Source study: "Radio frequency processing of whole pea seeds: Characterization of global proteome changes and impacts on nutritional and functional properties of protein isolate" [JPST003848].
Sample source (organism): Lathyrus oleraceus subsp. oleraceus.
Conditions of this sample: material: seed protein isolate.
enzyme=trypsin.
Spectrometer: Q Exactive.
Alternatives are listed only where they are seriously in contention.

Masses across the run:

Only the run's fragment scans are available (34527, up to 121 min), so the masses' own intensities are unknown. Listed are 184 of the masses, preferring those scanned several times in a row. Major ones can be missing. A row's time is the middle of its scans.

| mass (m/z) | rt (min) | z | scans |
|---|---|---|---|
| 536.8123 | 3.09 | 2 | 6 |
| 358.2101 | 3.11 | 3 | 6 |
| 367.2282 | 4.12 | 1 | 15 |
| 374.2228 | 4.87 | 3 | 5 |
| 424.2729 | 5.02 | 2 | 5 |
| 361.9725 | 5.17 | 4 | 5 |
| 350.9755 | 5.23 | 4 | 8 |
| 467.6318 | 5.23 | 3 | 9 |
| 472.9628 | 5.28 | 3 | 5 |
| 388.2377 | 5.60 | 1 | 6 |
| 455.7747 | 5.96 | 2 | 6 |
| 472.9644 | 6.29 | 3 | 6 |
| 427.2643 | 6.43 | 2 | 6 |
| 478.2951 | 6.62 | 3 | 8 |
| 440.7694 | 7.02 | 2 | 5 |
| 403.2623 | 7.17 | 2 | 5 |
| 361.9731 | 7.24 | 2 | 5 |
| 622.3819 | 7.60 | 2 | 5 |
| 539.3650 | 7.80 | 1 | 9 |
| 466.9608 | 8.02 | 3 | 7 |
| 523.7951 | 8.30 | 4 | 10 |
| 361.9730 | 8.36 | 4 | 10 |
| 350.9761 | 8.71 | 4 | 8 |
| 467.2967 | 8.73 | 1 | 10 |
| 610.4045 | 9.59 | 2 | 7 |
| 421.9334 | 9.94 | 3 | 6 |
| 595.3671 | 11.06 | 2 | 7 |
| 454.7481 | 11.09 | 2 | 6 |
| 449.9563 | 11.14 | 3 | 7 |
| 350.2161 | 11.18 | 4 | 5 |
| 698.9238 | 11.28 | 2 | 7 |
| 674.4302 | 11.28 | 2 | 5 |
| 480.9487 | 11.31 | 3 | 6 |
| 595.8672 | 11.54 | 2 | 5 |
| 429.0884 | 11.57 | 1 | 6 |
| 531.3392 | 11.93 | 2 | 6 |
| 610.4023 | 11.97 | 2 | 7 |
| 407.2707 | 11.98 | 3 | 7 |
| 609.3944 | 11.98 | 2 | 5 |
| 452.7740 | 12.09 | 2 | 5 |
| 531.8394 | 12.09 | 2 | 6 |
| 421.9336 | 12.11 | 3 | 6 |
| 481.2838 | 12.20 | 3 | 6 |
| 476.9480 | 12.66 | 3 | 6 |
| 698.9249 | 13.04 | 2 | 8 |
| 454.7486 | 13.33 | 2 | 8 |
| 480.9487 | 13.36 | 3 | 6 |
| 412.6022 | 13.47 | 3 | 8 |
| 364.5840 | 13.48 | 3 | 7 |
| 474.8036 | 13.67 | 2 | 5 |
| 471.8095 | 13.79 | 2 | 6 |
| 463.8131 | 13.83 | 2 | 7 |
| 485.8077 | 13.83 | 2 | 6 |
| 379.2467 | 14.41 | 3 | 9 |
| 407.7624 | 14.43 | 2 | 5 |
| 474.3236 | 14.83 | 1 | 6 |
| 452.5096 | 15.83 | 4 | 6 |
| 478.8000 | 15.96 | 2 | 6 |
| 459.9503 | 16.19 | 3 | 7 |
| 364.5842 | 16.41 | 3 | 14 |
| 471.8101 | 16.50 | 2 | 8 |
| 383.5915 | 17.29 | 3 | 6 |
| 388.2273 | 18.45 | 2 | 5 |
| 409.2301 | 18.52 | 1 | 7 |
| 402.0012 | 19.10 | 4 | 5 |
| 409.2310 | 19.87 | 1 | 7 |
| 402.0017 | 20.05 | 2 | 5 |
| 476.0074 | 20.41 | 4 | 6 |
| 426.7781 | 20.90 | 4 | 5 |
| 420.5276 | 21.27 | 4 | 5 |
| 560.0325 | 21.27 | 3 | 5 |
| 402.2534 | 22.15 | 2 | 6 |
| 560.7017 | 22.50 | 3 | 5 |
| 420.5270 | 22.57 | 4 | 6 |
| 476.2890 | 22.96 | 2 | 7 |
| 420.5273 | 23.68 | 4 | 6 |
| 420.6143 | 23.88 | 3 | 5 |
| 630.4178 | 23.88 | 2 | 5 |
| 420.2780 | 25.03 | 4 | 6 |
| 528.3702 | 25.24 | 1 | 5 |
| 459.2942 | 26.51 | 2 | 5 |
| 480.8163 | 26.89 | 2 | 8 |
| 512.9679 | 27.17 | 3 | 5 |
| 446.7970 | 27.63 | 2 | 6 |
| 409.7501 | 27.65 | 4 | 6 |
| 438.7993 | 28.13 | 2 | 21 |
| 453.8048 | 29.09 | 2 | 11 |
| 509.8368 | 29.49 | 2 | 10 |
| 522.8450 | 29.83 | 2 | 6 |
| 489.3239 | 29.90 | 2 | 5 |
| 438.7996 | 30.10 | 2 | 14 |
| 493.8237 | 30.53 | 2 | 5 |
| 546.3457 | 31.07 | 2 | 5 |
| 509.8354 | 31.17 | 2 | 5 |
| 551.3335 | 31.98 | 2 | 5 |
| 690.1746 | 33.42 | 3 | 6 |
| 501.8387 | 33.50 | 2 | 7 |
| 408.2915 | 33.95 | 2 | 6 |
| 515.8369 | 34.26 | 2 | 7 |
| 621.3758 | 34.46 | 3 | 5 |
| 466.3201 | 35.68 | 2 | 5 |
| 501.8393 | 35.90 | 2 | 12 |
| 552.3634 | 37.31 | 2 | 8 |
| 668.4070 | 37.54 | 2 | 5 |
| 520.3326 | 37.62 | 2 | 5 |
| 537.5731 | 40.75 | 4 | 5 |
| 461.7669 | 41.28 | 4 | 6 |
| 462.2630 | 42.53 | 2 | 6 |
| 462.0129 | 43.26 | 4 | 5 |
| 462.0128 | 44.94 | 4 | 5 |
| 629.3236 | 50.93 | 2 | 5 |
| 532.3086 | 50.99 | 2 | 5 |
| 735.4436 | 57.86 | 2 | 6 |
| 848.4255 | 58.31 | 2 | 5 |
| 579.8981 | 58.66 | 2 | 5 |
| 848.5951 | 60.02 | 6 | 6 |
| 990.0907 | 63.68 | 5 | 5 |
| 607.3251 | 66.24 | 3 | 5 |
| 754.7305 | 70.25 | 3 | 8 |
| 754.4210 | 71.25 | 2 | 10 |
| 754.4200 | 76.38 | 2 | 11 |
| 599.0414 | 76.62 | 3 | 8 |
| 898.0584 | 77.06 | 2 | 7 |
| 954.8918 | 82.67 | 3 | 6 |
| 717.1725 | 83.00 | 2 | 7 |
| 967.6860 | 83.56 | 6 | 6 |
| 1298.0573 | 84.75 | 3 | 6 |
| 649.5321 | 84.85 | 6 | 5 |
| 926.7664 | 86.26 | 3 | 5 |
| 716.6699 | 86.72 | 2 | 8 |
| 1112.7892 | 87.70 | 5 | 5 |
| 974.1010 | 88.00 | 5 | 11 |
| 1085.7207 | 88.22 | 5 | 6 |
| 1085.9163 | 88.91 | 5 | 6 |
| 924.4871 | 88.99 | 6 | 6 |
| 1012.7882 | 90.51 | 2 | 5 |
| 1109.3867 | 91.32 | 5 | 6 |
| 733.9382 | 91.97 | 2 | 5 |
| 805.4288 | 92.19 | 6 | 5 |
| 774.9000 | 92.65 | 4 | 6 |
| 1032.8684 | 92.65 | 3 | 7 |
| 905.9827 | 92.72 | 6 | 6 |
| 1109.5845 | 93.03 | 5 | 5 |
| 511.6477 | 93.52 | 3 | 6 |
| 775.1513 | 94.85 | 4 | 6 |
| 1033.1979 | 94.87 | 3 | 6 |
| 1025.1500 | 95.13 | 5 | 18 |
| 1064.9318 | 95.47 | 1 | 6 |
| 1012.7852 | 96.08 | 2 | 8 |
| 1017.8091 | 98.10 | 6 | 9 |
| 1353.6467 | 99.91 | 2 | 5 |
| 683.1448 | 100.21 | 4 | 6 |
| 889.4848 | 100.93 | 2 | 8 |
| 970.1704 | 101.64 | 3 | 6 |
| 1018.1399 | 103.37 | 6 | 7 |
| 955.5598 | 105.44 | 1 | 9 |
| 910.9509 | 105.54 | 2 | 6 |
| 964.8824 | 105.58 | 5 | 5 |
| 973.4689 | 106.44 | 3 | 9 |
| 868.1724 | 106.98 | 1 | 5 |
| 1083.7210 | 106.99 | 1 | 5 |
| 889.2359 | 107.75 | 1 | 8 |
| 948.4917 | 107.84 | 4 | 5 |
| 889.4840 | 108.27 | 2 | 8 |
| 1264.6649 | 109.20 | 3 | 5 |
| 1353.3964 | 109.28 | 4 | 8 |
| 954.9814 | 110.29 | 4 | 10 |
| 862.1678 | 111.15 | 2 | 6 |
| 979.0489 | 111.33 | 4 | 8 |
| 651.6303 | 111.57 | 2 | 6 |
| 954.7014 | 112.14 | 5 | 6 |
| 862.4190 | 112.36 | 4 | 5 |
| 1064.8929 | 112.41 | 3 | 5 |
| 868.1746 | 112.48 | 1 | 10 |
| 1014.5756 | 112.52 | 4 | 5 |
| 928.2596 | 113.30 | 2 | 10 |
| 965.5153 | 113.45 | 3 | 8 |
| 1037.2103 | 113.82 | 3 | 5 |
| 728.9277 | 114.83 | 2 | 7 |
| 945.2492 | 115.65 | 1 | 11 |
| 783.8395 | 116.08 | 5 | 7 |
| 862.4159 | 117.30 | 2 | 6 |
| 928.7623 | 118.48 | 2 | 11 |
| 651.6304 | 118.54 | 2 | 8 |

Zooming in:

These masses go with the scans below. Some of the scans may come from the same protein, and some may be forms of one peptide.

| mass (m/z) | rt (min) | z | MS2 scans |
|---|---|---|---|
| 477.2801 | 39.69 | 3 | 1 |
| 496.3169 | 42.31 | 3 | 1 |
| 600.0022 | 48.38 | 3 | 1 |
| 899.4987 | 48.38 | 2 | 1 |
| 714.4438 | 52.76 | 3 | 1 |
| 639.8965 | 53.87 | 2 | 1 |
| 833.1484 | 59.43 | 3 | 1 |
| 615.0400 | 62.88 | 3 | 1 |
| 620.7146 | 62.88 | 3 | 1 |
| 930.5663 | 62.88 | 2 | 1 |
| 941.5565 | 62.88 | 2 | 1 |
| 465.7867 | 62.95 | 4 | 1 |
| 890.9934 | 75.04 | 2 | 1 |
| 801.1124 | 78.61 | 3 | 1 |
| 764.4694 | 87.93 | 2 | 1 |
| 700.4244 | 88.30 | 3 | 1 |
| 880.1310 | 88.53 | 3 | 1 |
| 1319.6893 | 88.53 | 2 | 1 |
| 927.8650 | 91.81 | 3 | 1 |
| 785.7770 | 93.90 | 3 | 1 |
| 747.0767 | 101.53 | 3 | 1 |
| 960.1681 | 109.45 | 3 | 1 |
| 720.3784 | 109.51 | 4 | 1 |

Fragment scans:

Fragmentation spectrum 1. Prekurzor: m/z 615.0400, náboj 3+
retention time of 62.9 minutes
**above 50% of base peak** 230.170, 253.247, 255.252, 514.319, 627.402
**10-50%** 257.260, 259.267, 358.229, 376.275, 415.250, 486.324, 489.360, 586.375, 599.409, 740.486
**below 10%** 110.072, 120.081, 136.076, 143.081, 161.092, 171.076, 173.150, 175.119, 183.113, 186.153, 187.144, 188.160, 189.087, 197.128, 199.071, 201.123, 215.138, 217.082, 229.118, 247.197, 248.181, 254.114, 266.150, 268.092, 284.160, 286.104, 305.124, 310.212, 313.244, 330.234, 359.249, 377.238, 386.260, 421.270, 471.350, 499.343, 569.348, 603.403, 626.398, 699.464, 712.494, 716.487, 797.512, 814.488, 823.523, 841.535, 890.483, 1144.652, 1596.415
Peak labels: no assignments
Call: no confident match

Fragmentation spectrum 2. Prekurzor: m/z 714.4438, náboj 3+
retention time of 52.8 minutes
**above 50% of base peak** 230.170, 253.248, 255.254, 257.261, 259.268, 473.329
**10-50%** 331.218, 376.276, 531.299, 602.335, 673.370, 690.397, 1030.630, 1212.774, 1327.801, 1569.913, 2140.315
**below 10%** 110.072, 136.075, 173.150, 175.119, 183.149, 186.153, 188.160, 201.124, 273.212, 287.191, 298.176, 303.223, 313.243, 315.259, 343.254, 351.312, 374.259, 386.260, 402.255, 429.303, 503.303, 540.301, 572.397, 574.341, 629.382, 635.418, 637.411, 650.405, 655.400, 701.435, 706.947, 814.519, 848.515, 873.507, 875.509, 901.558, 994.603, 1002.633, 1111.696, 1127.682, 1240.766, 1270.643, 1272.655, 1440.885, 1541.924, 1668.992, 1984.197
Peak labels:
376.276 → y1 +K(+229.16)
473.329 → y2 +P
572.397 → y3 +V
701.435 → y4 +E
814.519 → y5 +L
901.558 → y6 +S
1111.696 → y8 +PI
331.218 → b1 +(+229.16)-T
402.255 → b2 +A
531.299 → b3 +E
602.335 → b4 +A
673.370 → b5 +A
1030.630 → b6 +K(+229.16)
1127.682 → b7 +P
1240.766 → b8 +I
1327.801 → b9 +S
1440.885 → b10 +L
1569.913 → b11 +E
1668.992 → b12 +V
655.400 → b9-H2O 2+
303.223 → a1
374.259 → a2
503.303 → a3
574.341 → a4
1002.633 → a6
1212.774 → a8
1541.924 → a11
298.176 → int PIS
540.301 → int PISLE
629.382 → int EAAK(+229.16)
230.170 → cleaved tag
Call: (+229.16)-TAEAAK(+229.16)PISLEVPK(+229.16)
Confidence: 0.99
Next best: nothing close
Source protein: UBA domain-containing protein (KIW84_071891, A0A9D4VJY1)

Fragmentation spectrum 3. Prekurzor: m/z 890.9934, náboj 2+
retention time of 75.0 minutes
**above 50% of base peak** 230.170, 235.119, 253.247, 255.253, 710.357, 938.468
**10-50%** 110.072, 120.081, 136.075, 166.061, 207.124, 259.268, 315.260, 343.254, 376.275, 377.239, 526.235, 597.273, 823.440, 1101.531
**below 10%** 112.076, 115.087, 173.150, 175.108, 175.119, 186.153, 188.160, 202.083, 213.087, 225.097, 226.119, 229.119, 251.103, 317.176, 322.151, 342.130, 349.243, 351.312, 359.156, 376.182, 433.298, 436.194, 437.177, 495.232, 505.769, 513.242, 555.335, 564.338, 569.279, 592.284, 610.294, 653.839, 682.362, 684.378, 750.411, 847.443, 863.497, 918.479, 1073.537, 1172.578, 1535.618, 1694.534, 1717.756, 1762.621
Peak labels:
376.275 → y1 +K(+229.16)
433.298 → y2 +G
564.338 → y3 +M
750.411 → y4 +W
863.497 → y5 +I
343.254 → b1 +(+229.16)-L
555.335 → b3 +PD
684.378 → b4 +E
847.443 → b5 +Y
918.479 → b6 +A
315.260 → a1
136.075 → imm Y
230.170 → cleaved tag
Call: (+229.16)-LPDEYAIWMGK(+229.16)
Confidence: 0.90
Next best: nothing close
Source protein: Xaa-Pro dipeptidase (KIW84_070578, A0A9D4VI62)

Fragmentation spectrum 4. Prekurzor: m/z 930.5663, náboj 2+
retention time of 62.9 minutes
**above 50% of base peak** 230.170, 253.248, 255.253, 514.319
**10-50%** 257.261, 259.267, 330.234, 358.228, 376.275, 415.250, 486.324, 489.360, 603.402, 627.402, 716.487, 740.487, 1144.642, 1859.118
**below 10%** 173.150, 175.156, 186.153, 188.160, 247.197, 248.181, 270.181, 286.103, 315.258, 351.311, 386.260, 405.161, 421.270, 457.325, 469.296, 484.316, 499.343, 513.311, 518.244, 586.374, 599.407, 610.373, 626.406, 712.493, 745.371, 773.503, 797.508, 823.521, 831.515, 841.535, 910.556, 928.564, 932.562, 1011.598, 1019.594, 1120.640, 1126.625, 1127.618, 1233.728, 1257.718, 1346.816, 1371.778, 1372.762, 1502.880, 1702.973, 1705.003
Peak labels:
376.275 → y1 +K(+229.16)
489.360 → y2 +I
603.402 → y3 +N
716.487 → y4 +L
831.515 → y5 +D
932.562 → y6 +T
1019.594 → y7 +S
1120.640 → y8 +T
1233.728 → y9 +L
1346.816 → y10 +I
358.228 → b1 +(+229.16)-Q
415.250 → b2 +G
514.319 → b3 +V
627.402 → b4 +I
740.487 → b5 +L
841.535 → b6 +T
928.564 → b7 +S
1144.642 → b9 +TD
1257.718 → b10 +L
1371.778 → b11 +N
586.374 → y3-NH3
610.373 → b4-NH3
823.521 → b6-H2O
910.556 → b7-H2O
1011.598 → b8-H2O
1126.625 → b9-H2O
1127.618 → b9-NH3
330.234 → a1
486.324 → a3
599.407 → a4
712.493 → a5
270.181 → int GVI
405.161 → int TSTD
230.170 → cleaved tag
Call: (+229.16)-QGVILTSTDLNIK(+229.16)
Confidence: 0.99
Next best: nothing close
Source protein: Uncharacterized protein (KIW84_013360, A0A9D5BK51)

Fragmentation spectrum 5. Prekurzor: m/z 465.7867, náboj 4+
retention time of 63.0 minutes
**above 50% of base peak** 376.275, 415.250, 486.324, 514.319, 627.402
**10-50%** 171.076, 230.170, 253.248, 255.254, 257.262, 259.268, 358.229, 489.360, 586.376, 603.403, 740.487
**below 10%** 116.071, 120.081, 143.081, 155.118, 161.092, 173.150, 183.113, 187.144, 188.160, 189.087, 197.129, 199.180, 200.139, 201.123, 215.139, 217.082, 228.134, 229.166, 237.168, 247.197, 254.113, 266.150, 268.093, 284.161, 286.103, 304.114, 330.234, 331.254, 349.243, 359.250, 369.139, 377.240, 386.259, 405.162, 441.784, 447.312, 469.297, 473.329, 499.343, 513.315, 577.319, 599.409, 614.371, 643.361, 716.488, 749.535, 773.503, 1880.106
Same neutral mass as scan 4, at another charge and at about the same time. Shared peaks include scan 4's b2, b3, b4, b5, y1, y2, y3 and y4.
Peak labels:
376.275 → y1 +K(+229.16)
489.360 → y2 +I
603.403 → y3 +N
716.488 → y4 +L
358.229 → b1 +(+229.16)-Q
415.250 → b2 +G
514.319 → b3 +V
627.402 → b4 +I
740.487 → b5 +L
359.250 → y1-NH3
586.376 → y3-NH3
330.234 → a1
486.324 → a3
599.409 → a4
161.092 → int TS-CO
171.076 → int TS-H2O
187.144 → int LT-CO
189.087 → int TS
197.129 → int LT-H2O
200.139 → int LN-CO
215.139 → int LT
217.082 → int TD
228.134 → int LN
286.103 → int STD-H2O
304.114 → int STD
405.162 → int TSTD
230.170 → cleaved tag
Call: (+229.16)-QGVILTSTDLNIK(+229.16)
Confidence: 0.99
Next best: nothing close
Source protein: Uncharacterized protein (KIW84_013360, A0A9D5BK51)

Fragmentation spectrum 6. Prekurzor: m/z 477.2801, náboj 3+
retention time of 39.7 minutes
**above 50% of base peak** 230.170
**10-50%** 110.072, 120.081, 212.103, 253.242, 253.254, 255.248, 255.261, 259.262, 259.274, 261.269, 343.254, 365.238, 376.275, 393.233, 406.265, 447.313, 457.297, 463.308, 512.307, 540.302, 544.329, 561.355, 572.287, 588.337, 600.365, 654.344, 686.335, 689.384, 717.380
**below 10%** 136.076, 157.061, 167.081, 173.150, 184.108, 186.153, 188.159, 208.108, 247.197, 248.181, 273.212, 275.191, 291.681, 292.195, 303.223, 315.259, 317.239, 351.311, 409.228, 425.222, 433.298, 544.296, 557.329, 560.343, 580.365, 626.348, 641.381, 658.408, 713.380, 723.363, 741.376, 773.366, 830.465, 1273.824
Peak labels:
376.275 → y1 +K(+229.16)
463.308 → y2 +S
600.365 → y3 +H
544.296 → y7 2+
343.254 → b1 +(+229.16)-I
457.297 → b2 +N
588.337 → b3 +M
717.380 → b4 +E
830.465 → b5 +L
291.681 → y3-H2O 2+
315.259 → a1
560.343 → a3
689.384 → a4
110.072 → imm H
230.170 → cleaved tag
Call: (+229.16)-INMELHSK(+229.16)
Confidence: 0.95
Next best: nothing close
Source protein: Xaa-Pro dipeptidase (KIW84_070578, A0A9D4VI62)

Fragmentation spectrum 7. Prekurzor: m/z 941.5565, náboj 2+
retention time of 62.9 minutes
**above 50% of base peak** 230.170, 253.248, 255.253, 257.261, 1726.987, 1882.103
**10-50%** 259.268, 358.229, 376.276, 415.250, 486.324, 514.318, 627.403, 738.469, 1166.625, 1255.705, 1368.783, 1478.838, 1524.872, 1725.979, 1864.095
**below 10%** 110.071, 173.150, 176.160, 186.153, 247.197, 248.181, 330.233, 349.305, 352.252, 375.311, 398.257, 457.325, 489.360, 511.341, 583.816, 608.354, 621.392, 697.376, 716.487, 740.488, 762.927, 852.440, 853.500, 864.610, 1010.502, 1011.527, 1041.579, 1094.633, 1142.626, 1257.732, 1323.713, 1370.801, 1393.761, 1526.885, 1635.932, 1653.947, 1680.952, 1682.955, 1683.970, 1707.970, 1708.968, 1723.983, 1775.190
Against scan 4, the neutral mass is about 21.98 Da heavier. Recurring here: scan 4's b1, b2, b3, b4, b5, y1, y2 and y4. Shifted by that mass: that scan's b9 to 1166.625, b11 to 1393.761, y5 to 853.500, y7 to 1041.579, y8 to 1142.626.
Peak labels:
376.276 → y1 +K(+229.16)
489.360 → y2 +I
716.487 → y4 +LN
853.500 → y5 +D(+21.98)
1041.579 → y7 +ST
1142.626 → y8 +T
1255.705 → y9 +L
1368.783 → y10 +I
1524.872 → y12 +GV
358.229 → b1 +(+229.16)-Q
415.250 → b2 +G
514.318 → b3 +V
627.403 → b4 +I
740.488 → b5 +L
1166.625 → b9
1393.761 → b11 +LN
330.233 → a1
486.324 → a3
1882.103 → p
230.170 → cleaved tag
Call: (+229.16)-QGVILTSTDLNIK(+229.16) with a sodium ion in place of a proton (+21.982 Da); the site is not settled
Confidence: 0.90
Next best: nothing close
Source protein: Uncharacterized protein (KIW84_013360, A0A9D5BK51)

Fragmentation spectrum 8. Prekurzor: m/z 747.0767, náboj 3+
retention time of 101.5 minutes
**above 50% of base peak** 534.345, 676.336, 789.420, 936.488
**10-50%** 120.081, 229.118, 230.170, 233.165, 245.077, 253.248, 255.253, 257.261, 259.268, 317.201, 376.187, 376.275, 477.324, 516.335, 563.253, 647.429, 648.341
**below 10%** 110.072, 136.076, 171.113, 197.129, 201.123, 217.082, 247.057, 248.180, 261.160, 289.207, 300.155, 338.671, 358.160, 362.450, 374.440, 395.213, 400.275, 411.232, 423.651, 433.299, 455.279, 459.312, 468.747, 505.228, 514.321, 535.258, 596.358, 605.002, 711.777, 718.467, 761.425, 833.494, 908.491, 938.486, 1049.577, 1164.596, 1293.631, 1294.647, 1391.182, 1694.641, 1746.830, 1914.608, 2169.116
Peak labels:
376.275 → y1 +K[+229.1629]
477.324 → y2 +T
534.345 → y3 +G
647.429 → y4 +I
718.467 → y5 +A
833.494 → y6 +D
317.201 → b1 +[+229.1629]-S
563.253 → b3 +PC[+45.9877]
676.336 → b4 +I
789.420 → b5 +I
936.488 → b6 +F
1049.577 → b7 +I
1164.596 → b8 +D
1293.631 → b9 +E
459.312 → y2-H2O
516.335 → y3-H2O
289.207 → a1
535.258 → a3
648.341 → a4
761.425 → a5
908.491 → a6
171.113 → int IG
201.123 → int ID-CO
217.082 → int DE-CO
229.118 → int ID
233.165 → int IF-CO
245.077 → int DE
247.057 → int PC[+45.9877]
261.160 → int IF
300.155 → int IDA
358.160 → int IDE
376.187 → int FID
505.228 → int FIDE
120.081 → imm F
230.170 → cleaved tag
Call: [+229.1629]-SPC[+45.9877]IIFIDEIDAIGTK[+229.1629]
Confidence: 0.90
Next best: nothing close
Source protein: TATA-binding protein (KIW84_015806, A0A9D5H0W8)

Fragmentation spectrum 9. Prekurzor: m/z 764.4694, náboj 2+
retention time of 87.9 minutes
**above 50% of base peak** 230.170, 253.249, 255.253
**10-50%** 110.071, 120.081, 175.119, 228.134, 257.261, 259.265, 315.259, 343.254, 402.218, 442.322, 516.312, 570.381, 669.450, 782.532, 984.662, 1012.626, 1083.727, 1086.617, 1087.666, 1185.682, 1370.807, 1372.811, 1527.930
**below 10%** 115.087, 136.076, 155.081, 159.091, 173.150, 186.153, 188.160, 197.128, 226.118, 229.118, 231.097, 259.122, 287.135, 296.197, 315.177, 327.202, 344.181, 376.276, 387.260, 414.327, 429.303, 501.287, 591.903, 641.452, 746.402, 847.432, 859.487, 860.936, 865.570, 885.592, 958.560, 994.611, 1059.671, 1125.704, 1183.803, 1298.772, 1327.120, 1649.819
Peak labels:
175.119 → y1 +R
516.312 → y4 +LVE
746.402 → y6 +TE
859.487 → y7 +L
958.560 → y8 +V
1086.617 → y9 +Q
1185.682 → y10 +V
343.254 → b1 +(+229.16)-L
442.322 → b2 +V
570.381 → b3 +Q
669.450 → b4 +V
782.532 → b5 +L
1012.626 → b7 +TE
1125.704 → b8 +L
287.135 → y2-NH3
865.570 → b6-H2O
994.611 → b7-H2O
315.259 → a1
414.327 → a2
641.452 → a4
1527.930 → p
327.202 → int VQV
344.181 → int LTE
230.170 → cleaved tag
Call: (+229.16)-LVQVLTELVER
Confidence: 0.99
Next best: nothing close
Source protein: Tryptophan--tRNA ligase, cytoplasmic (KIW84_046313, A0A9D4XMT4)

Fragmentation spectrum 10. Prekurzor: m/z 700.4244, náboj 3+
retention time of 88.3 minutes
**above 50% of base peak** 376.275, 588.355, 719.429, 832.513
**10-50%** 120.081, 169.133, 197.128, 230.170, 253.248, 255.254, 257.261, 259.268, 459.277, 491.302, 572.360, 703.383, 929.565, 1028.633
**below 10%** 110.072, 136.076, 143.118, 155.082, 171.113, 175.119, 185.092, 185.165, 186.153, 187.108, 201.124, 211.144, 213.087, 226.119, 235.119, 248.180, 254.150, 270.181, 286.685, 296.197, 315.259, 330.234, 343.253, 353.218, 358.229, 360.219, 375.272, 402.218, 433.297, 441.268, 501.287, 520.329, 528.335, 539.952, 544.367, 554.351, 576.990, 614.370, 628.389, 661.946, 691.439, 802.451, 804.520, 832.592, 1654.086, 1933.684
Peak labels:
376.275 → y1 +K(+229.16)
491.302 → y2 +D
588.355 → y3 +P
703.383 → y4 +D
802.451 → y5 +V
358.229 → b1 +(+229.16)-Q
459.277 → b2 +T
572.360 → b3 +I
719.429 → b4 +F
832.513 → b5 +L
929.565 → b6 +P
1028.633 → b7 +V
441.268 → b2-H2O
554.351 → b3-H2O
330.234 → a1
544.367 → a3
804.520 → a5
143.118 → int GL-CO
169.133 → int PV-CO
171.113 → int GL
185.092 → int DP-CO
197.128 → int PV
211.144 → int LP
213.087 → int DP
270.181 → int VGL
296.197 → int PVV
353.218 → int PVVG
120.081 → imm F
230.170 → cleaved tag
Call: (+229.16)-QTIFLPVVGLVDPDK(+229.16)
Confidence: 0.99
Next best: nothing close
Source protein: TATA-binding protein (KIW84_015806, A0A9D5H0W8)

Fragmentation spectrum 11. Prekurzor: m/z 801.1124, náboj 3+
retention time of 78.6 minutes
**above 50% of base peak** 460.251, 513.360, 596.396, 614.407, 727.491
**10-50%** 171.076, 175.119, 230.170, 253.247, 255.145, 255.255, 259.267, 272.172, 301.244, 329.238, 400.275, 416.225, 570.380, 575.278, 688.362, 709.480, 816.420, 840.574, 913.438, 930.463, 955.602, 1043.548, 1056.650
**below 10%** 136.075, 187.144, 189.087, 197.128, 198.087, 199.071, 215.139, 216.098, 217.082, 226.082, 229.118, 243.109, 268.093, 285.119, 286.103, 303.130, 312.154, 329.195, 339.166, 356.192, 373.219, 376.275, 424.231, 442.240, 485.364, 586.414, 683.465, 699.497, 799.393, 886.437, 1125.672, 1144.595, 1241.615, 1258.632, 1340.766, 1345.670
Peak labels:
175.119 → y1 +R
460.251 → y8 2+
688.362 → y12 2+
329.238 → b1 +(+229.16)-V
513.360 → b3 +IA
955.602 → b7
301.244 → a1
485.364 → a3
230.170 → cleaved tag
Call: (+229.16)-VIAATNRADILDPALM(+31.99)RSGR
Confidence: 0.25
Next best: nothing close
Source protein: TATA-binding protein (KIW84_015806, A0A9D5H0W8), if the peptide is right

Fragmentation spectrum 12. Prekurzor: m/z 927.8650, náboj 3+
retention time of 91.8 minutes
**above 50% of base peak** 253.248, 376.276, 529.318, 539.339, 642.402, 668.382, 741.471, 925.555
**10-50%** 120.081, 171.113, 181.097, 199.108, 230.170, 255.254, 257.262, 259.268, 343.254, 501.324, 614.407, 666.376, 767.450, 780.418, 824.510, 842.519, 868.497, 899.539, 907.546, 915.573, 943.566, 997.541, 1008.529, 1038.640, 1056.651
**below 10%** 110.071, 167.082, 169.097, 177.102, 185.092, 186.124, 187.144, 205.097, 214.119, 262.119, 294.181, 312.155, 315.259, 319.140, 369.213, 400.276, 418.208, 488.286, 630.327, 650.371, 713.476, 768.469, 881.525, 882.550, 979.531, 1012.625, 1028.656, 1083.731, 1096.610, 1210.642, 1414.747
Peak labels:
376.276 → y1 +K(+229.16)
539.339 → y2 +Y
668.382 → y3 +E
767.450 → y4 +V
868.497 → y5 +T
997.541 → y6 +E
1096.610 → y7 +V
1210.642 → y8 +N
1414.747 → y10 +GF
343.254 → b1 +(+229.16)-L
400.276 → b2 +G
529.318 → b3 +E
642.402 → b4 +I
741.471 → b5 +V
842.519 → b6 +T
943.566 → b7 +T
1056.651 → b8 +I
650.371 → y3-H2O
979.531 → y6-H2O
824.510 → b6-H2O
925.555 → b7-H2O
1038.640 → b8-H2O
315.259 → a1
501.324 → a3
614.407 → a4
713.476 → a5
915.573 → a7
1028.656 → a8
171.113 → int IG
177.102 → int GF-CO
181.097 → int PT-H2O
186.124 → int NV-CO
199.108 → int PT
205.097 → int GF
214.119 → int NV
262.119 → int FN
319.140 → int GFN
369.213 → int PTIG
418.208 → int GFNV
630.327 → int PTIGFN
120.081 → imm F
230.170 → cleaved tag
Call: (+229.16)-LGEIVTTIPTIGFNVETVEYK(+229.16)
Confidence: 0.99
Next best: nothing close
Source protein: ADP-ribosylation factor (KIW84_023162, A0A9D5BBI8)

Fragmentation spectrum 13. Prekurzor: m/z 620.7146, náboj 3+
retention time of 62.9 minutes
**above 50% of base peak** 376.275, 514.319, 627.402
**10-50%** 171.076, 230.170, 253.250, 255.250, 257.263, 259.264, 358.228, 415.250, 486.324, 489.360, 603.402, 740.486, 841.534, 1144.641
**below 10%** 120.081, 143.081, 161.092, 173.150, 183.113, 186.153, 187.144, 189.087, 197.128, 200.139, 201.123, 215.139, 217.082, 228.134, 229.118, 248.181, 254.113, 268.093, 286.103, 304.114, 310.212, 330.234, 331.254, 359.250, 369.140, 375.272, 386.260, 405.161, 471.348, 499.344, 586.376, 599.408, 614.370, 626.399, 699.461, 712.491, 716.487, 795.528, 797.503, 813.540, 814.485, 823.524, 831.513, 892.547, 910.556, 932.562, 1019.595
The same neutral mass as scan 4, at another charge and at about the same time. Shared peaks include scan 4's b9, y1, y2, y3, y4, y5, y6 and y7.
Peak labels:
376.275 → y1 +K(+229.16)
489.360 → y2 +I
603.402 → y3 +N
716.487 → y4 +L
831.513 → y5 +D
932.562 → y6 +T
1019.595 → y7 +S
358.228 → b1 +(+229.16)-Q
415.250 → b2 +G
514.319 → b3 +V
627.402 → b4 +I
740.486 → b5 +L
841.534 → b6 +T
1144.641 → b9 +STD
359.250 → y1-NH3
471.348 → y2-H2O
586.376 → y3-NH3
699.461 → y4-NH3
814.485 → y5-NH3
823.524 → b6-H2O
910.556 → b7-H2O
330.234 → a1
486.324 → a3
599.408 → a4
712.491 → a5
813.540 → a6
161.092 → int TS-CO
171.076 → int TS-H2O
187.144 → int LT-CO
189.087 → int TS
197.128 → int LT-H2O
200.139 → int LN-CO
201.123 → int DL-CO
215.139 → int LT
217.082 → int TD
228.134 → int LN
229.118 → int DL
286.103 → int STD-H2O
304.114 → int STD
405.161 → int TSTD
230.170 → cleaved tag
Call: (+229.16)-QGVILTSTDLNIK(+229.16)
Confidence: 0.99
Next best: nothing close
Source protein: Uncharacterized protein (KIW84_013360, A0A9D5BK51)

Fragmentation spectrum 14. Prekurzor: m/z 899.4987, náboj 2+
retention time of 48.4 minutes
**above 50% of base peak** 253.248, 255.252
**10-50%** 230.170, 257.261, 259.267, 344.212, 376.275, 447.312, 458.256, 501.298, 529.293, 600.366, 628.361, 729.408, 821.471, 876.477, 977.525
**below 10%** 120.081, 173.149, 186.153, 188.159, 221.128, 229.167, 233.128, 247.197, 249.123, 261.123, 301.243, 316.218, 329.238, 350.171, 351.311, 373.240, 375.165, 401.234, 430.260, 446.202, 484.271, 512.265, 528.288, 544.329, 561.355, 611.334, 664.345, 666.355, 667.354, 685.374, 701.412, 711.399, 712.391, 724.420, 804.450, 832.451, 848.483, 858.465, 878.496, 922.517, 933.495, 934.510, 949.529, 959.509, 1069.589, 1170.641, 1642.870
Peak labels:
376.275 → y1 +K(+229.16)
447.312 → y2 +A
561.355 → y3 +N
724.420 → y4 +Y
821.471 → y5 +P
922.517 → y6 +T
1069.589 → y7 +F
1170.641 → y8 +T
344.212 → b1 +(+229.16)-N
401.234 → b2 +G
458.256 → b3 +G
529.293 → b4 +A
628.361 → b5 +V
729.408 → b6 +T
876.477 → b7 +F
977.525 → b8 +T
544.329 → y3-NH3
804.450 → y5-NH3
512.265 → b4-NH3
611.334 → b5-NH3
711.399 → b6-H2O
858.465 → b7-H2O
959.509 → b8-H2O
316.218 → a1
373.240 → a2
430.260 → a3
501.298 → a4
600.366 → a5
701.412 → a6
848.483 → a7
949.529 → a8
221.128 → int TF-CO
233.128 → int PY-CO
249.123 → int TF
261.123 → int PY
350.171 → int TFT
375.165 → int PYN
446.202 → int PYNA
120.081 → imm F
230.170 → cleaved tag
Call: (+229.16)-NGGAVTFTPYNAK(+229.16)
Confidence: 0.99
Next best: nothing close
Source protein: Uncharacterized protein (KIW84_013360, A0A9D5BK51)

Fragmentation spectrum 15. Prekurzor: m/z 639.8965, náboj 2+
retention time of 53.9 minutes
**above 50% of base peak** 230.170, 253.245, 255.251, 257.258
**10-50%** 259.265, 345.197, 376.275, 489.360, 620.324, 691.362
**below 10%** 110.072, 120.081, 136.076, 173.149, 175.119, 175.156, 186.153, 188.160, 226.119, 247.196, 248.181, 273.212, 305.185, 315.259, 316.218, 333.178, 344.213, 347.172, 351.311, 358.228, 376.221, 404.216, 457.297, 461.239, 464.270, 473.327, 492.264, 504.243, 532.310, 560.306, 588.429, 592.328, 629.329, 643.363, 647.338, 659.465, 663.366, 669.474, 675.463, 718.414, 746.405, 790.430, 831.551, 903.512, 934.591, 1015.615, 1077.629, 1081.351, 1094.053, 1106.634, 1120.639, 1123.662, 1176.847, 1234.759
Peak labels:
376.275 → y1 +K(+229.16)
489.360 → y2 +L
588.429 → y3 +V
659.465 → y4 +A
934.591 → y6 +FQ
345.197 → b1 +(+229.16)-D
492.264 → b2 +F
620.324 → b3 +Q
691.362 → b4 +A
790.430 → b5 +V
903.512 → b6 +L
464.270 → a2
592.328 → a3
663.366 → a4
120.081 → imm F
230.170 → cleaved tag
Call: (+229.16)-DFQAVLK(+229.16)
Confidence: 0.99
Next best: nothing close
Source protein: Syntaxin-22 (KIW84_043586, A0A9D5ARZ2)

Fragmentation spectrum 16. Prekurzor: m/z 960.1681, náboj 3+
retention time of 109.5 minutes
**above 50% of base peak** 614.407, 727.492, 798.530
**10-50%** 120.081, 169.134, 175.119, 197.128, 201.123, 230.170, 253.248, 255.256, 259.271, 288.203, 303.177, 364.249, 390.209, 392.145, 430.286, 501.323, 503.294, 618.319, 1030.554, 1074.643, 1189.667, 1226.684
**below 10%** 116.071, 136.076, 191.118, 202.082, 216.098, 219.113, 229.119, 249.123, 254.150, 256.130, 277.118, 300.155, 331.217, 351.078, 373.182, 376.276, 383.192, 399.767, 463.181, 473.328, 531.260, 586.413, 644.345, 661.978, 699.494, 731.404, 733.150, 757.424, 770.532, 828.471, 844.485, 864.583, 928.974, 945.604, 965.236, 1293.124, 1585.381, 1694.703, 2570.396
Peak labels:
175.119 → y1 +R
303.177 → y2 +Q
390.209 → y3 +S
503.294 → y4 +I
618.319 → y5 +D
731.404 → y6 +L
844.485 → y7 +L
1030.554 → y9 +GE
1226.684 → y11 +PV
331.217 → b1 +[+229.1629]-T
430.286 → b2 +V
501.323 → b3 +A
614.407 → b4 +L
727.492 → b5 +L
798.530 → b6 +A
945.604 → b7 +F
1074.643 → b8 +E
1189.667 → b9 +D
373.182 → y3-NH3
473.328 → a3
586.413 → a4
699.494 → a5
770.532 → a6
169.134 → int PV-CO
191.118 → int AF-CO
197.128 → int PV
201.123 → int IS
202.082 → int SN
216.098 → int SQ
219.113 → int AF
229.119 → int DI
249.123 → int FE-CO
254.150 → int PVG
277.118 → int FE
300.155 → int GEL
351.078 → int SNC[+45.9877]
383.192 → int PVGE
392.145 → int FED
463.181 → int AFED
120.081 → imm F
230.170 → cleaved tag
Call: [+229.1629]-TVALLAFEDISNC[+45.9877]PVGELLDISQR
Confidence: 0.90
Next best: nothing close
Source protein: Glucose-induced degradation complex subunit (KIW84_015492, A0A9D5BQH2)

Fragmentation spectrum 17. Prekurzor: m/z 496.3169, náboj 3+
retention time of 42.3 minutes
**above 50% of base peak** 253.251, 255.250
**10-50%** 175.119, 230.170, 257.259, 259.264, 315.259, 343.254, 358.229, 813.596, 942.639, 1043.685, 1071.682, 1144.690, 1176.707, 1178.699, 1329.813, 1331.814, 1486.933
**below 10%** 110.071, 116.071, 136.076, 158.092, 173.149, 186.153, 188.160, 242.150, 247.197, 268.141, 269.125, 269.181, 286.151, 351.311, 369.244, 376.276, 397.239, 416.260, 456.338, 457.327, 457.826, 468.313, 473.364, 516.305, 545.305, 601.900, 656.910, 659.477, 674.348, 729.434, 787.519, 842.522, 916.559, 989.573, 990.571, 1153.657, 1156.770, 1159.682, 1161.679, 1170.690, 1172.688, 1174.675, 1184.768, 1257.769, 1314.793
Peak labels:
175.119 → y1 +R
416.260 → y3 +LQ
545.305 → y4 +E
674.348 → y5 +E
516.305 → y6 2+ +K(+229.16)
1144.690 → y7 +L
343.254 → b1 +(+229.16)-I
456.338 → b2 +L
813.596 → b3 +K(+229.16)
942.639 → b4 +E
1071.682 → b5 +E
1184.768 → b6 +L
656.910 → b7 2+ +Q
158.092 → y1-NH3
286.151 → y2-NH3
315.259 → a1
1043.685 → a5
1156.770 → a6
1486.933 → p
729.434 → int LK(+229.16)EE
230.170 → cleaved tag
Call: (+229.16)-ILK(+229.16)EELQR
Confidence: 0.99
Next best: nothing close
Source protein: TATA-binding protein (KIW84_015806, A0A9D5H0W8)

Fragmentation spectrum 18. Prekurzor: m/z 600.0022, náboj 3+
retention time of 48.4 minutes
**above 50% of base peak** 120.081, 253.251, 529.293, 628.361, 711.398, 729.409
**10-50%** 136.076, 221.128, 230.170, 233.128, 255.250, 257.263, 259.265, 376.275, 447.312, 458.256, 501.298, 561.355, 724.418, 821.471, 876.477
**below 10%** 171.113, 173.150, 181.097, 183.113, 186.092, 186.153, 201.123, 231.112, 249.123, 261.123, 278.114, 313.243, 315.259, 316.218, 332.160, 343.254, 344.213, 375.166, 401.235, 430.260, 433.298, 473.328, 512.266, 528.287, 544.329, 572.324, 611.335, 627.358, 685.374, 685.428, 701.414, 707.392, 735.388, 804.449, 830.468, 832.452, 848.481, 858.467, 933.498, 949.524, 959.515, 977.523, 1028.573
Same neutral mass as scan 14, in a different charge state and at about the same time. Shared peaks include scan 14's b6, b7, b8, y1, y2, y3, y4 and y5.
Peak labels:
376.275 → y1 +K(+229.16)
447.312 → y2 +A
561.355 → y3 +N
724.418 → y4 +Y
821.471 → y5 +P
344.213 → b1 +(+229.16)-N
401.235 → b2 +G
458.256 → b3 +G
529.293 → b4 +A
628.361 → b5 +V
729.409 → b6 +T
876.477 → b7 +F
977.523 → b8 +T
544.329 → y3-NH3
707.392 → y4-NH3
804.449 → y5-NH3
512.266 → b4-NH3
611.335 → b5-NH3
711.398 → b6-H2O
858.467 → b7-H2O
959.515 → b8-H2O
316.218 → a1
430.260 → a3
501.298 → a4
701.414 → a6
848.481 → a7
949.524 → a8
171.113 → int AV
183.113 → int VT-H2O
201.123 → int VT
221.128 → int TF-CO
231.112 → int TF-H2O
233.128 → int PY-CO
249.123 → int TF
261.123 → int PY
278.114 → int YN
375.166 → int PYN
120.081 → imm F
136.076 → imm Y
230.170 → cleaved tag
Call: (+229.16)-NGGAVTFTPYNAK(+229.16)
Confidence: 0.99
Next best: nothing close
Source protein: Uncharacterized protein (KIW84_013360, A0A9D5BK51)

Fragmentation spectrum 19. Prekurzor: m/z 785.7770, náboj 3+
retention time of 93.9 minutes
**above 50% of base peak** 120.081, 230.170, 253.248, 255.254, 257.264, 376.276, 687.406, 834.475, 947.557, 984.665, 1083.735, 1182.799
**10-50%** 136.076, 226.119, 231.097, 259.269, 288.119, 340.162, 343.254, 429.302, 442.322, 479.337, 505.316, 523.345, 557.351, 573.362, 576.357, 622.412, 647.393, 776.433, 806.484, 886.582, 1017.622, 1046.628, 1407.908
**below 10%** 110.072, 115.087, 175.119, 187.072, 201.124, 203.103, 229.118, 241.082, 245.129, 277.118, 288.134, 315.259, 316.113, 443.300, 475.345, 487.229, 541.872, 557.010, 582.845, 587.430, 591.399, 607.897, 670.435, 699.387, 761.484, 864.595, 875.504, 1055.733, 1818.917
Peak labels:
376.276 → y1 +K(+229.16)
505.316 → y2 +E
576.357 → y3 +A
647.393 → y4 +A
776.433 → y5 +E
875.504 → y6 +V
343.254 → b1 +(+229.16)-L
442.322 → b2 +V
573.362 → b3 +M
687.406 → b4 +N
834.475 → b5 +F
947.557 → b6 +L
1046.628 → b7 +V
315.259 → a1
806.484 → a5
288.119 → int TEG
120.081 → imm F
230.170 → cleaved tag
Call: (+229.16)-LVMNFLVTEGFVEAAEK(+229.16)
Confidence: 0.99
Next best: nothing close
Source protein: Glucose-induced degradation complex subunit (KIW84_015492, A0A9D5BQH2)

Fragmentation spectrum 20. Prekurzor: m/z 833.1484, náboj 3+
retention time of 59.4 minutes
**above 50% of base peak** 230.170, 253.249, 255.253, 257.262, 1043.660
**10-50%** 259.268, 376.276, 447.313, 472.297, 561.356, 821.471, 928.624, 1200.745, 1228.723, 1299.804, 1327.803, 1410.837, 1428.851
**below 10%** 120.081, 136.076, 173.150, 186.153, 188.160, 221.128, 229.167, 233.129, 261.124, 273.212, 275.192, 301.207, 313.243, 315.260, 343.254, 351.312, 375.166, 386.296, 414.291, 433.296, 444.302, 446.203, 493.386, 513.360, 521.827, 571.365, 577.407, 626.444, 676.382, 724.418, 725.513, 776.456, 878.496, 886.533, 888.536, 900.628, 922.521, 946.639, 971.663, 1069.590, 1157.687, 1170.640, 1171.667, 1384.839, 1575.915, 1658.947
Relative to scan 18, the neutral mass is about 699.44 Da heavier. Shared peaks include that scan's y1, y2, y3, y4 and y5. Shifted by that mass: scan 18's b1 to 1043.660 (b5 here), b3 to 1157.687 (b7 here), b4 to 1228.723 (b8 here), b5 to 1327.803 (b9 here), b6 to 1428.851 (b10 here).
Peak labels:
376.276 → y1 +K(+229.16)
447.313 → y2 +A
561.356 → y3 +N
724.418 → y4 +Y
821.471 → y5 +P
922.521 → y6 +T
1069.590 → y7 +F
1170.640 → y8 +T
343.254 → b1 +(+229.16)-L
472.297 → b2 +E
571.365 → b3 +V
928.624 → b4 +K(+229.16)
1043.660 → b5 +N(+0.98)
1157.687 → b7 +GG
1228.723 → b8 +A
1327.803 → b9 +V
1428.851 → b10 +T
1575.915 → b11 +F
1410.837 → b10-H2O
1658.947 → b12-H2O
315.260 → a1
444.302 → a2
900.628 → a4
1299.804 → a9
375.166 → int PYN
446.203 → int PYNA
120.081 → imm F
136.076 → imm Y
230.170 → cleaved tag
Call: (+229.16)-LEVK(+229.16)N(+0.98)GGAVTFTPYNAK(+229.16)
Confidence: 0.98
Next best: nothing close
Source protein: Uncharacterized protein (KIW84_013360, A0A9D5BK51)

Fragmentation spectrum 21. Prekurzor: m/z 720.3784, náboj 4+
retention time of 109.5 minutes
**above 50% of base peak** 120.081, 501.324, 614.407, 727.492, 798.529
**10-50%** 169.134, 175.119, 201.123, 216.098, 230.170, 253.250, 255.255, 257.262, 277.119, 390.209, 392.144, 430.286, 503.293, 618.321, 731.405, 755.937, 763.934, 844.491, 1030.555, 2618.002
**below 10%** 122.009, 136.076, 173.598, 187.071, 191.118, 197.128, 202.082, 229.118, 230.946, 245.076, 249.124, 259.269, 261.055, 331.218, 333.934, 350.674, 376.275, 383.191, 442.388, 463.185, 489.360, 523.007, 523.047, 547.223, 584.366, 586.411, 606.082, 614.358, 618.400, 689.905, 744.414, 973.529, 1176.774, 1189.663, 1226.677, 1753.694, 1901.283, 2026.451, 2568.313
Same neutral mass as scan 16, in a different charge state and at about the same time. Recurring here: scan 16's y1, y3, y4, y5, y6, y7, y9 and y11.
Peak labels:
175.119 → y1 +R
390.209 → y3 +SQ
503.293 → y4 +I
618.321 → y5 +D
731.405 → y6 +L
844.491 → y7 +L
973.529 → y8 +E
1030.555 → y9 +G
1226.677 → y11 +PV
331.218 → b1 +[+229.1629]-T
430.286 → b2 +V
501.324 → b3 +A
614.407 → b4 +L
727.492 → b5 +L
798.529 → b6 +A
1189.663 → b9 +FED
586.411 → a4
169.134 → int PV-CO
187.071 → int GE
197.128 → int PV
201.123 → int IS
202.082 → int SN
216.098 → int SQ
229.118 → int DI
245.076 → int ED
249.124 → int FE-CO
277.119 → int FE
383.191 → int PVGE
392.144 → int FED
463.185 → int AFED
120.081 → imm F
230.170 → cleaved tag
Call: [+229.1629]-TVALLAFEDISNC[+45.9877]PVGELLDISQR
Confidence: 0.90
Next best: nothing close
Source protein: Glucose-induced degradation complex subunit (KIW84_015492, A0A9D5BQH2)

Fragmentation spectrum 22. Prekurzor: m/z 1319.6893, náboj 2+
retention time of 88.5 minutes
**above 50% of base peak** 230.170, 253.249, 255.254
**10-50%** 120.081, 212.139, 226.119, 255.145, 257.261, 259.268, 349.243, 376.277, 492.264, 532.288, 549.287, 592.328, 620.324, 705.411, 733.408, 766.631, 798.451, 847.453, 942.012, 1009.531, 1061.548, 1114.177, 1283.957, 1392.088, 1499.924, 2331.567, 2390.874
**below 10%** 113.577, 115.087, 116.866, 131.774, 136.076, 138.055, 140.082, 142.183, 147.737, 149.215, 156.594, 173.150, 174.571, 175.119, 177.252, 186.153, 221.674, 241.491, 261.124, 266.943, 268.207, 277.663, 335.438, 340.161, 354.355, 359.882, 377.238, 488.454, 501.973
Peak labels:
175.119 → y1 +R
532.288 → y4 +PYP
377.238 → b1 +(+229.16)-F
492.264 → b2 +D
549.287 → b3 +G
620.324 → b4 +A
733.408 → b5 +I
847.453 → b6 +N
1061.548 → b8 +VD
255.145 → y2-NH3
349.243 → a1
592.328 → a4
705.411 → a5
120.081 → imm F
136.076 → imm Y
230.170 → cleaved tag
Call: (+229.16)-FDGAINVDITEFQTNLVPYPR
Confidence: 0.90
Next best: nothing close
Source protein: Tubulin alpha chain (KIW84_071837, A0A9D4VJQ6)

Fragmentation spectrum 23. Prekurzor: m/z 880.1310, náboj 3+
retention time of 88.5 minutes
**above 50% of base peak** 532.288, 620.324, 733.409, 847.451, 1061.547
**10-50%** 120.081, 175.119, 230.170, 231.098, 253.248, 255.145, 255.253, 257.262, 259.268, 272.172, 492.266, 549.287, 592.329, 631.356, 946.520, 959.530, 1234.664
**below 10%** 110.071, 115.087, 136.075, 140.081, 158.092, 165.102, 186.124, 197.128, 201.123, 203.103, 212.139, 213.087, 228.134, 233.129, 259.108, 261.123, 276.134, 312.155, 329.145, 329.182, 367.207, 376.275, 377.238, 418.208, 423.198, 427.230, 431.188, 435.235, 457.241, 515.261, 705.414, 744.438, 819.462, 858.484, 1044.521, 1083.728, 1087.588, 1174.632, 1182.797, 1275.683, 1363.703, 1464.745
Same neutral mass as scan 22, at another charge and at about the same time. Shared peaks include that scan's b2, b3, b4, b5, b6, b8, y1 and y4.
Peak labels:
175.119 → y1 +R
272.172 → y2 +P
435.235 → y3 +Y
532.288 → y4 +P
631.356 → y5 +V
744.438 → y6 +L
858.484 → y7 +N
959.530 → y8 +T
1087.588 → y9 +Q
1234.664 → y10 +F
1363.703 → y11 +E
1464.745 → y12 +T
377.238 → b1 +(+229.16)-F
492.266 → b2 +D
549.287 → b3 +G
620.324 → b4 +A
733.409 → b5 +I
847.451 → b6 +N
946.520 → b7 +V
1061.547 → b8 +D
1174.632 → b9 +I
1275.683 → b10 +T
158.092 → y1-NH3
255.145 → y2-NH3
418.208 → y3-NH3
515.261 → y4-NH3
1044.521 → b8-NH3
592.329 → a4
705.414 → a5
819.462 → a6
197.128 → int VP
203.103 → int TE-CO
213.087 → int TE-H2O
228.134 → int IN
231.098 → int TE
233.129 → int PY-CO
261.123 → int PY
276.134 → int FQ
329.145 → int NVD
329.182 → int TNL
457.241 → int QTNL
120.081 → imm F
136.075 → imm Y
230.170 → cleaved tag
Call: (+229.16)-FDGAINVDITEFQTNLVPYPR
Confidence: 0.99
Next best: nothing close
Source protein: Tubulin alpha chain (KIW84_071837, A0A9D4VJQ6)

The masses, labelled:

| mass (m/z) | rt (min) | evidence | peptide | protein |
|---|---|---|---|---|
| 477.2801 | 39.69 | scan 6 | (+229.16)-INMELHSK(+229.16) | Xaa-Pro dipeptidase (A0A9D4VI62) |
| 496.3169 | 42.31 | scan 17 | (+229.16)-ILK(+229.16)EELQR | TATA-binding protein (A0A9D5H0W8) |
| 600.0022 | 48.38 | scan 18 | (+229.16)-NGGAVTFTPYNAK(+229.16) | Uncharacterized protein (A0A9D5BK51) |
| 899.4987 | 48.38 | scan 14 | (+229.16)-NGGAVTFTPYNAK(+229.16) | Uncharacterized protein (A0A9D5BK51) |
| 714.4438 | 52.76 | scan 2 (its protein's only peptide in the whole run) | (+229.16)-TAEAAK(+229.16)PISLEVPK(+229.16) | UBA domain-containing protein (A0A9D4VJY1) (rests on one peptide) |
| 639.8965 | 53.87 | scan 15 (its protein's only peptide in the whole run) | (+229.16)-DFQAVLK(+229.16) | Syntaxin-22 (A0A9D5ARZ2) (rests on one peptide) |
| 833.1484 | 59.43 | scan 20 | (+229.16)-LEVK(+229.16)N(+0.98)GGAVTFTPYNAK(+229.16) | Uncharacterized protein (A0A9D5BK51) |
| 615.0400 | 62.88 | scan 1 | unlabelled | - |
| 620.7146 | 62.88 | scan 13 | (+229.16)-QGVILTSTDLNIK(+229.16) | Uncharacterized protein (A0A9D5BK51) |
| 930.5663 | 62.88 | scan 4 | (+229.16)-QGVILTSTDLNIK(+229.16) | Uncharacterized protein (A0A9D5BK51) |
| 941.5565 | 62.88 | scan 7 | (+229.16)-QGVILTSTDLNIK(+229.16) with a sodium ion in place of a proton (+21.982 Da); the site is not settled | Uncharacterized protein (A0A9D5BK51) |
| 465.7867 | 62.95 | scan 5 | (+229.16)-QGVILTSTDLNIK(+229.16) | Uncharacterized protein (A0A9D5BK51) |
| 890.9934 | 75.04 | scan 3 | (+229.16)-LPDEYAIWMGK(+229.16) | Xaa-Pro dipeptidase (A0A9D4VI62) |
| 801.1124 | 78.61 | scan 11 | (+229.16)-VIAATNRADILDPALM(+31.99)RSGR (only a guess) | TATA-binding protein (A0A9D5H0W8), if the peptide is right |
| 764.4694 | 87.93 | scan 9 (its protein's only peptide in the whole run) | (+229.16)-LVQVLTELVER | Tryptophan--tRNA ligase, cytoplasmic (A0A9D4XMT4) (rests on one peptide) |
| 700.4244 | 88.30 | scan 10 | (+229.16)-QTIFLPVVGLVDPDK(+229.16) | TATA-binding protein (A0A9D5H0W8) |
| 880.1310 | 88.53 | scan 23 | (+229.16)-FDGAINVDITEFQTNLVPYPR | Tubulin alpha chain (A0A9D4VJQ6) |
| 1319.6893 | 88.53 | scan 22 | (+229.16)-FDGAINVDITEFQTNLVPYPR | Tubulin alpha chain (A0A9D4VJQ6) |
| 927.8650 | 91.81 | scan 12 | (+229.16)-LGEIVTTIPTIGFNVETVEYK(+229.16) | ADP-ribosylation factor (A0A9D5BBI8) |
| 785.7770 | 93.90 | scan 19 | (+229.16)-LVMNFLVTEGFVEAAEK(+229.16) | Glucose-induced degradation complex subunit (A0A9D5BQH2) |
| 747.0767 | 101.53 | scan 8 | [+229.1629]-SPC[+45.9877]IIFIDEIDAIGTK[+229.1629] | TATA-binding protein (A0A9D5H0W8) |
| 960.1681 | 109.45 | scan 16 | [+229.1629]-TVALLAFEDISNC[+45.9877]PVGELLDISQR | Glucose-induced degradation complex subunit (A0A9D5BQH2) |
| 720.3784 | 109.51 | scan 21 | [+229.1629]-TVALLAFEDISNC[+45.9877]PVGELLDISQR | Glucose-induced degradation complex subunit (A0A9D5BQH2) |

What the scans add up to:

- Scans 3 and 6: 2 peptides of Xaa-Pro dipeptidase (KIW84_070578, A0A9D4VI62). These scans cover residues 10-17 and 95-105 of its 500 residues.
- Scans 4, 5, 7, 13, 14, 18 and 20: 3 peptides of Uncharacterized protein (KIW84_013360, A0A9D5BK51). These scans cover residues 77-106 of its 205 residues.
- Scans 8, 10 and 17: 3 peptides of TATA-binding protein (KIW84_015806, A0A9D5H0W8). These scans cover residues 37-44, 114-128 and 263-278 of its 423 residues. Scan 11 may belong here too.
- Scans 16, 19 and 21: 2 peptides of Glucose-induced degradation complex subunit (KIW84_015492, A0A9D5BQH2). These scans cover residues 46-62 and 160-183 of its 241 residues.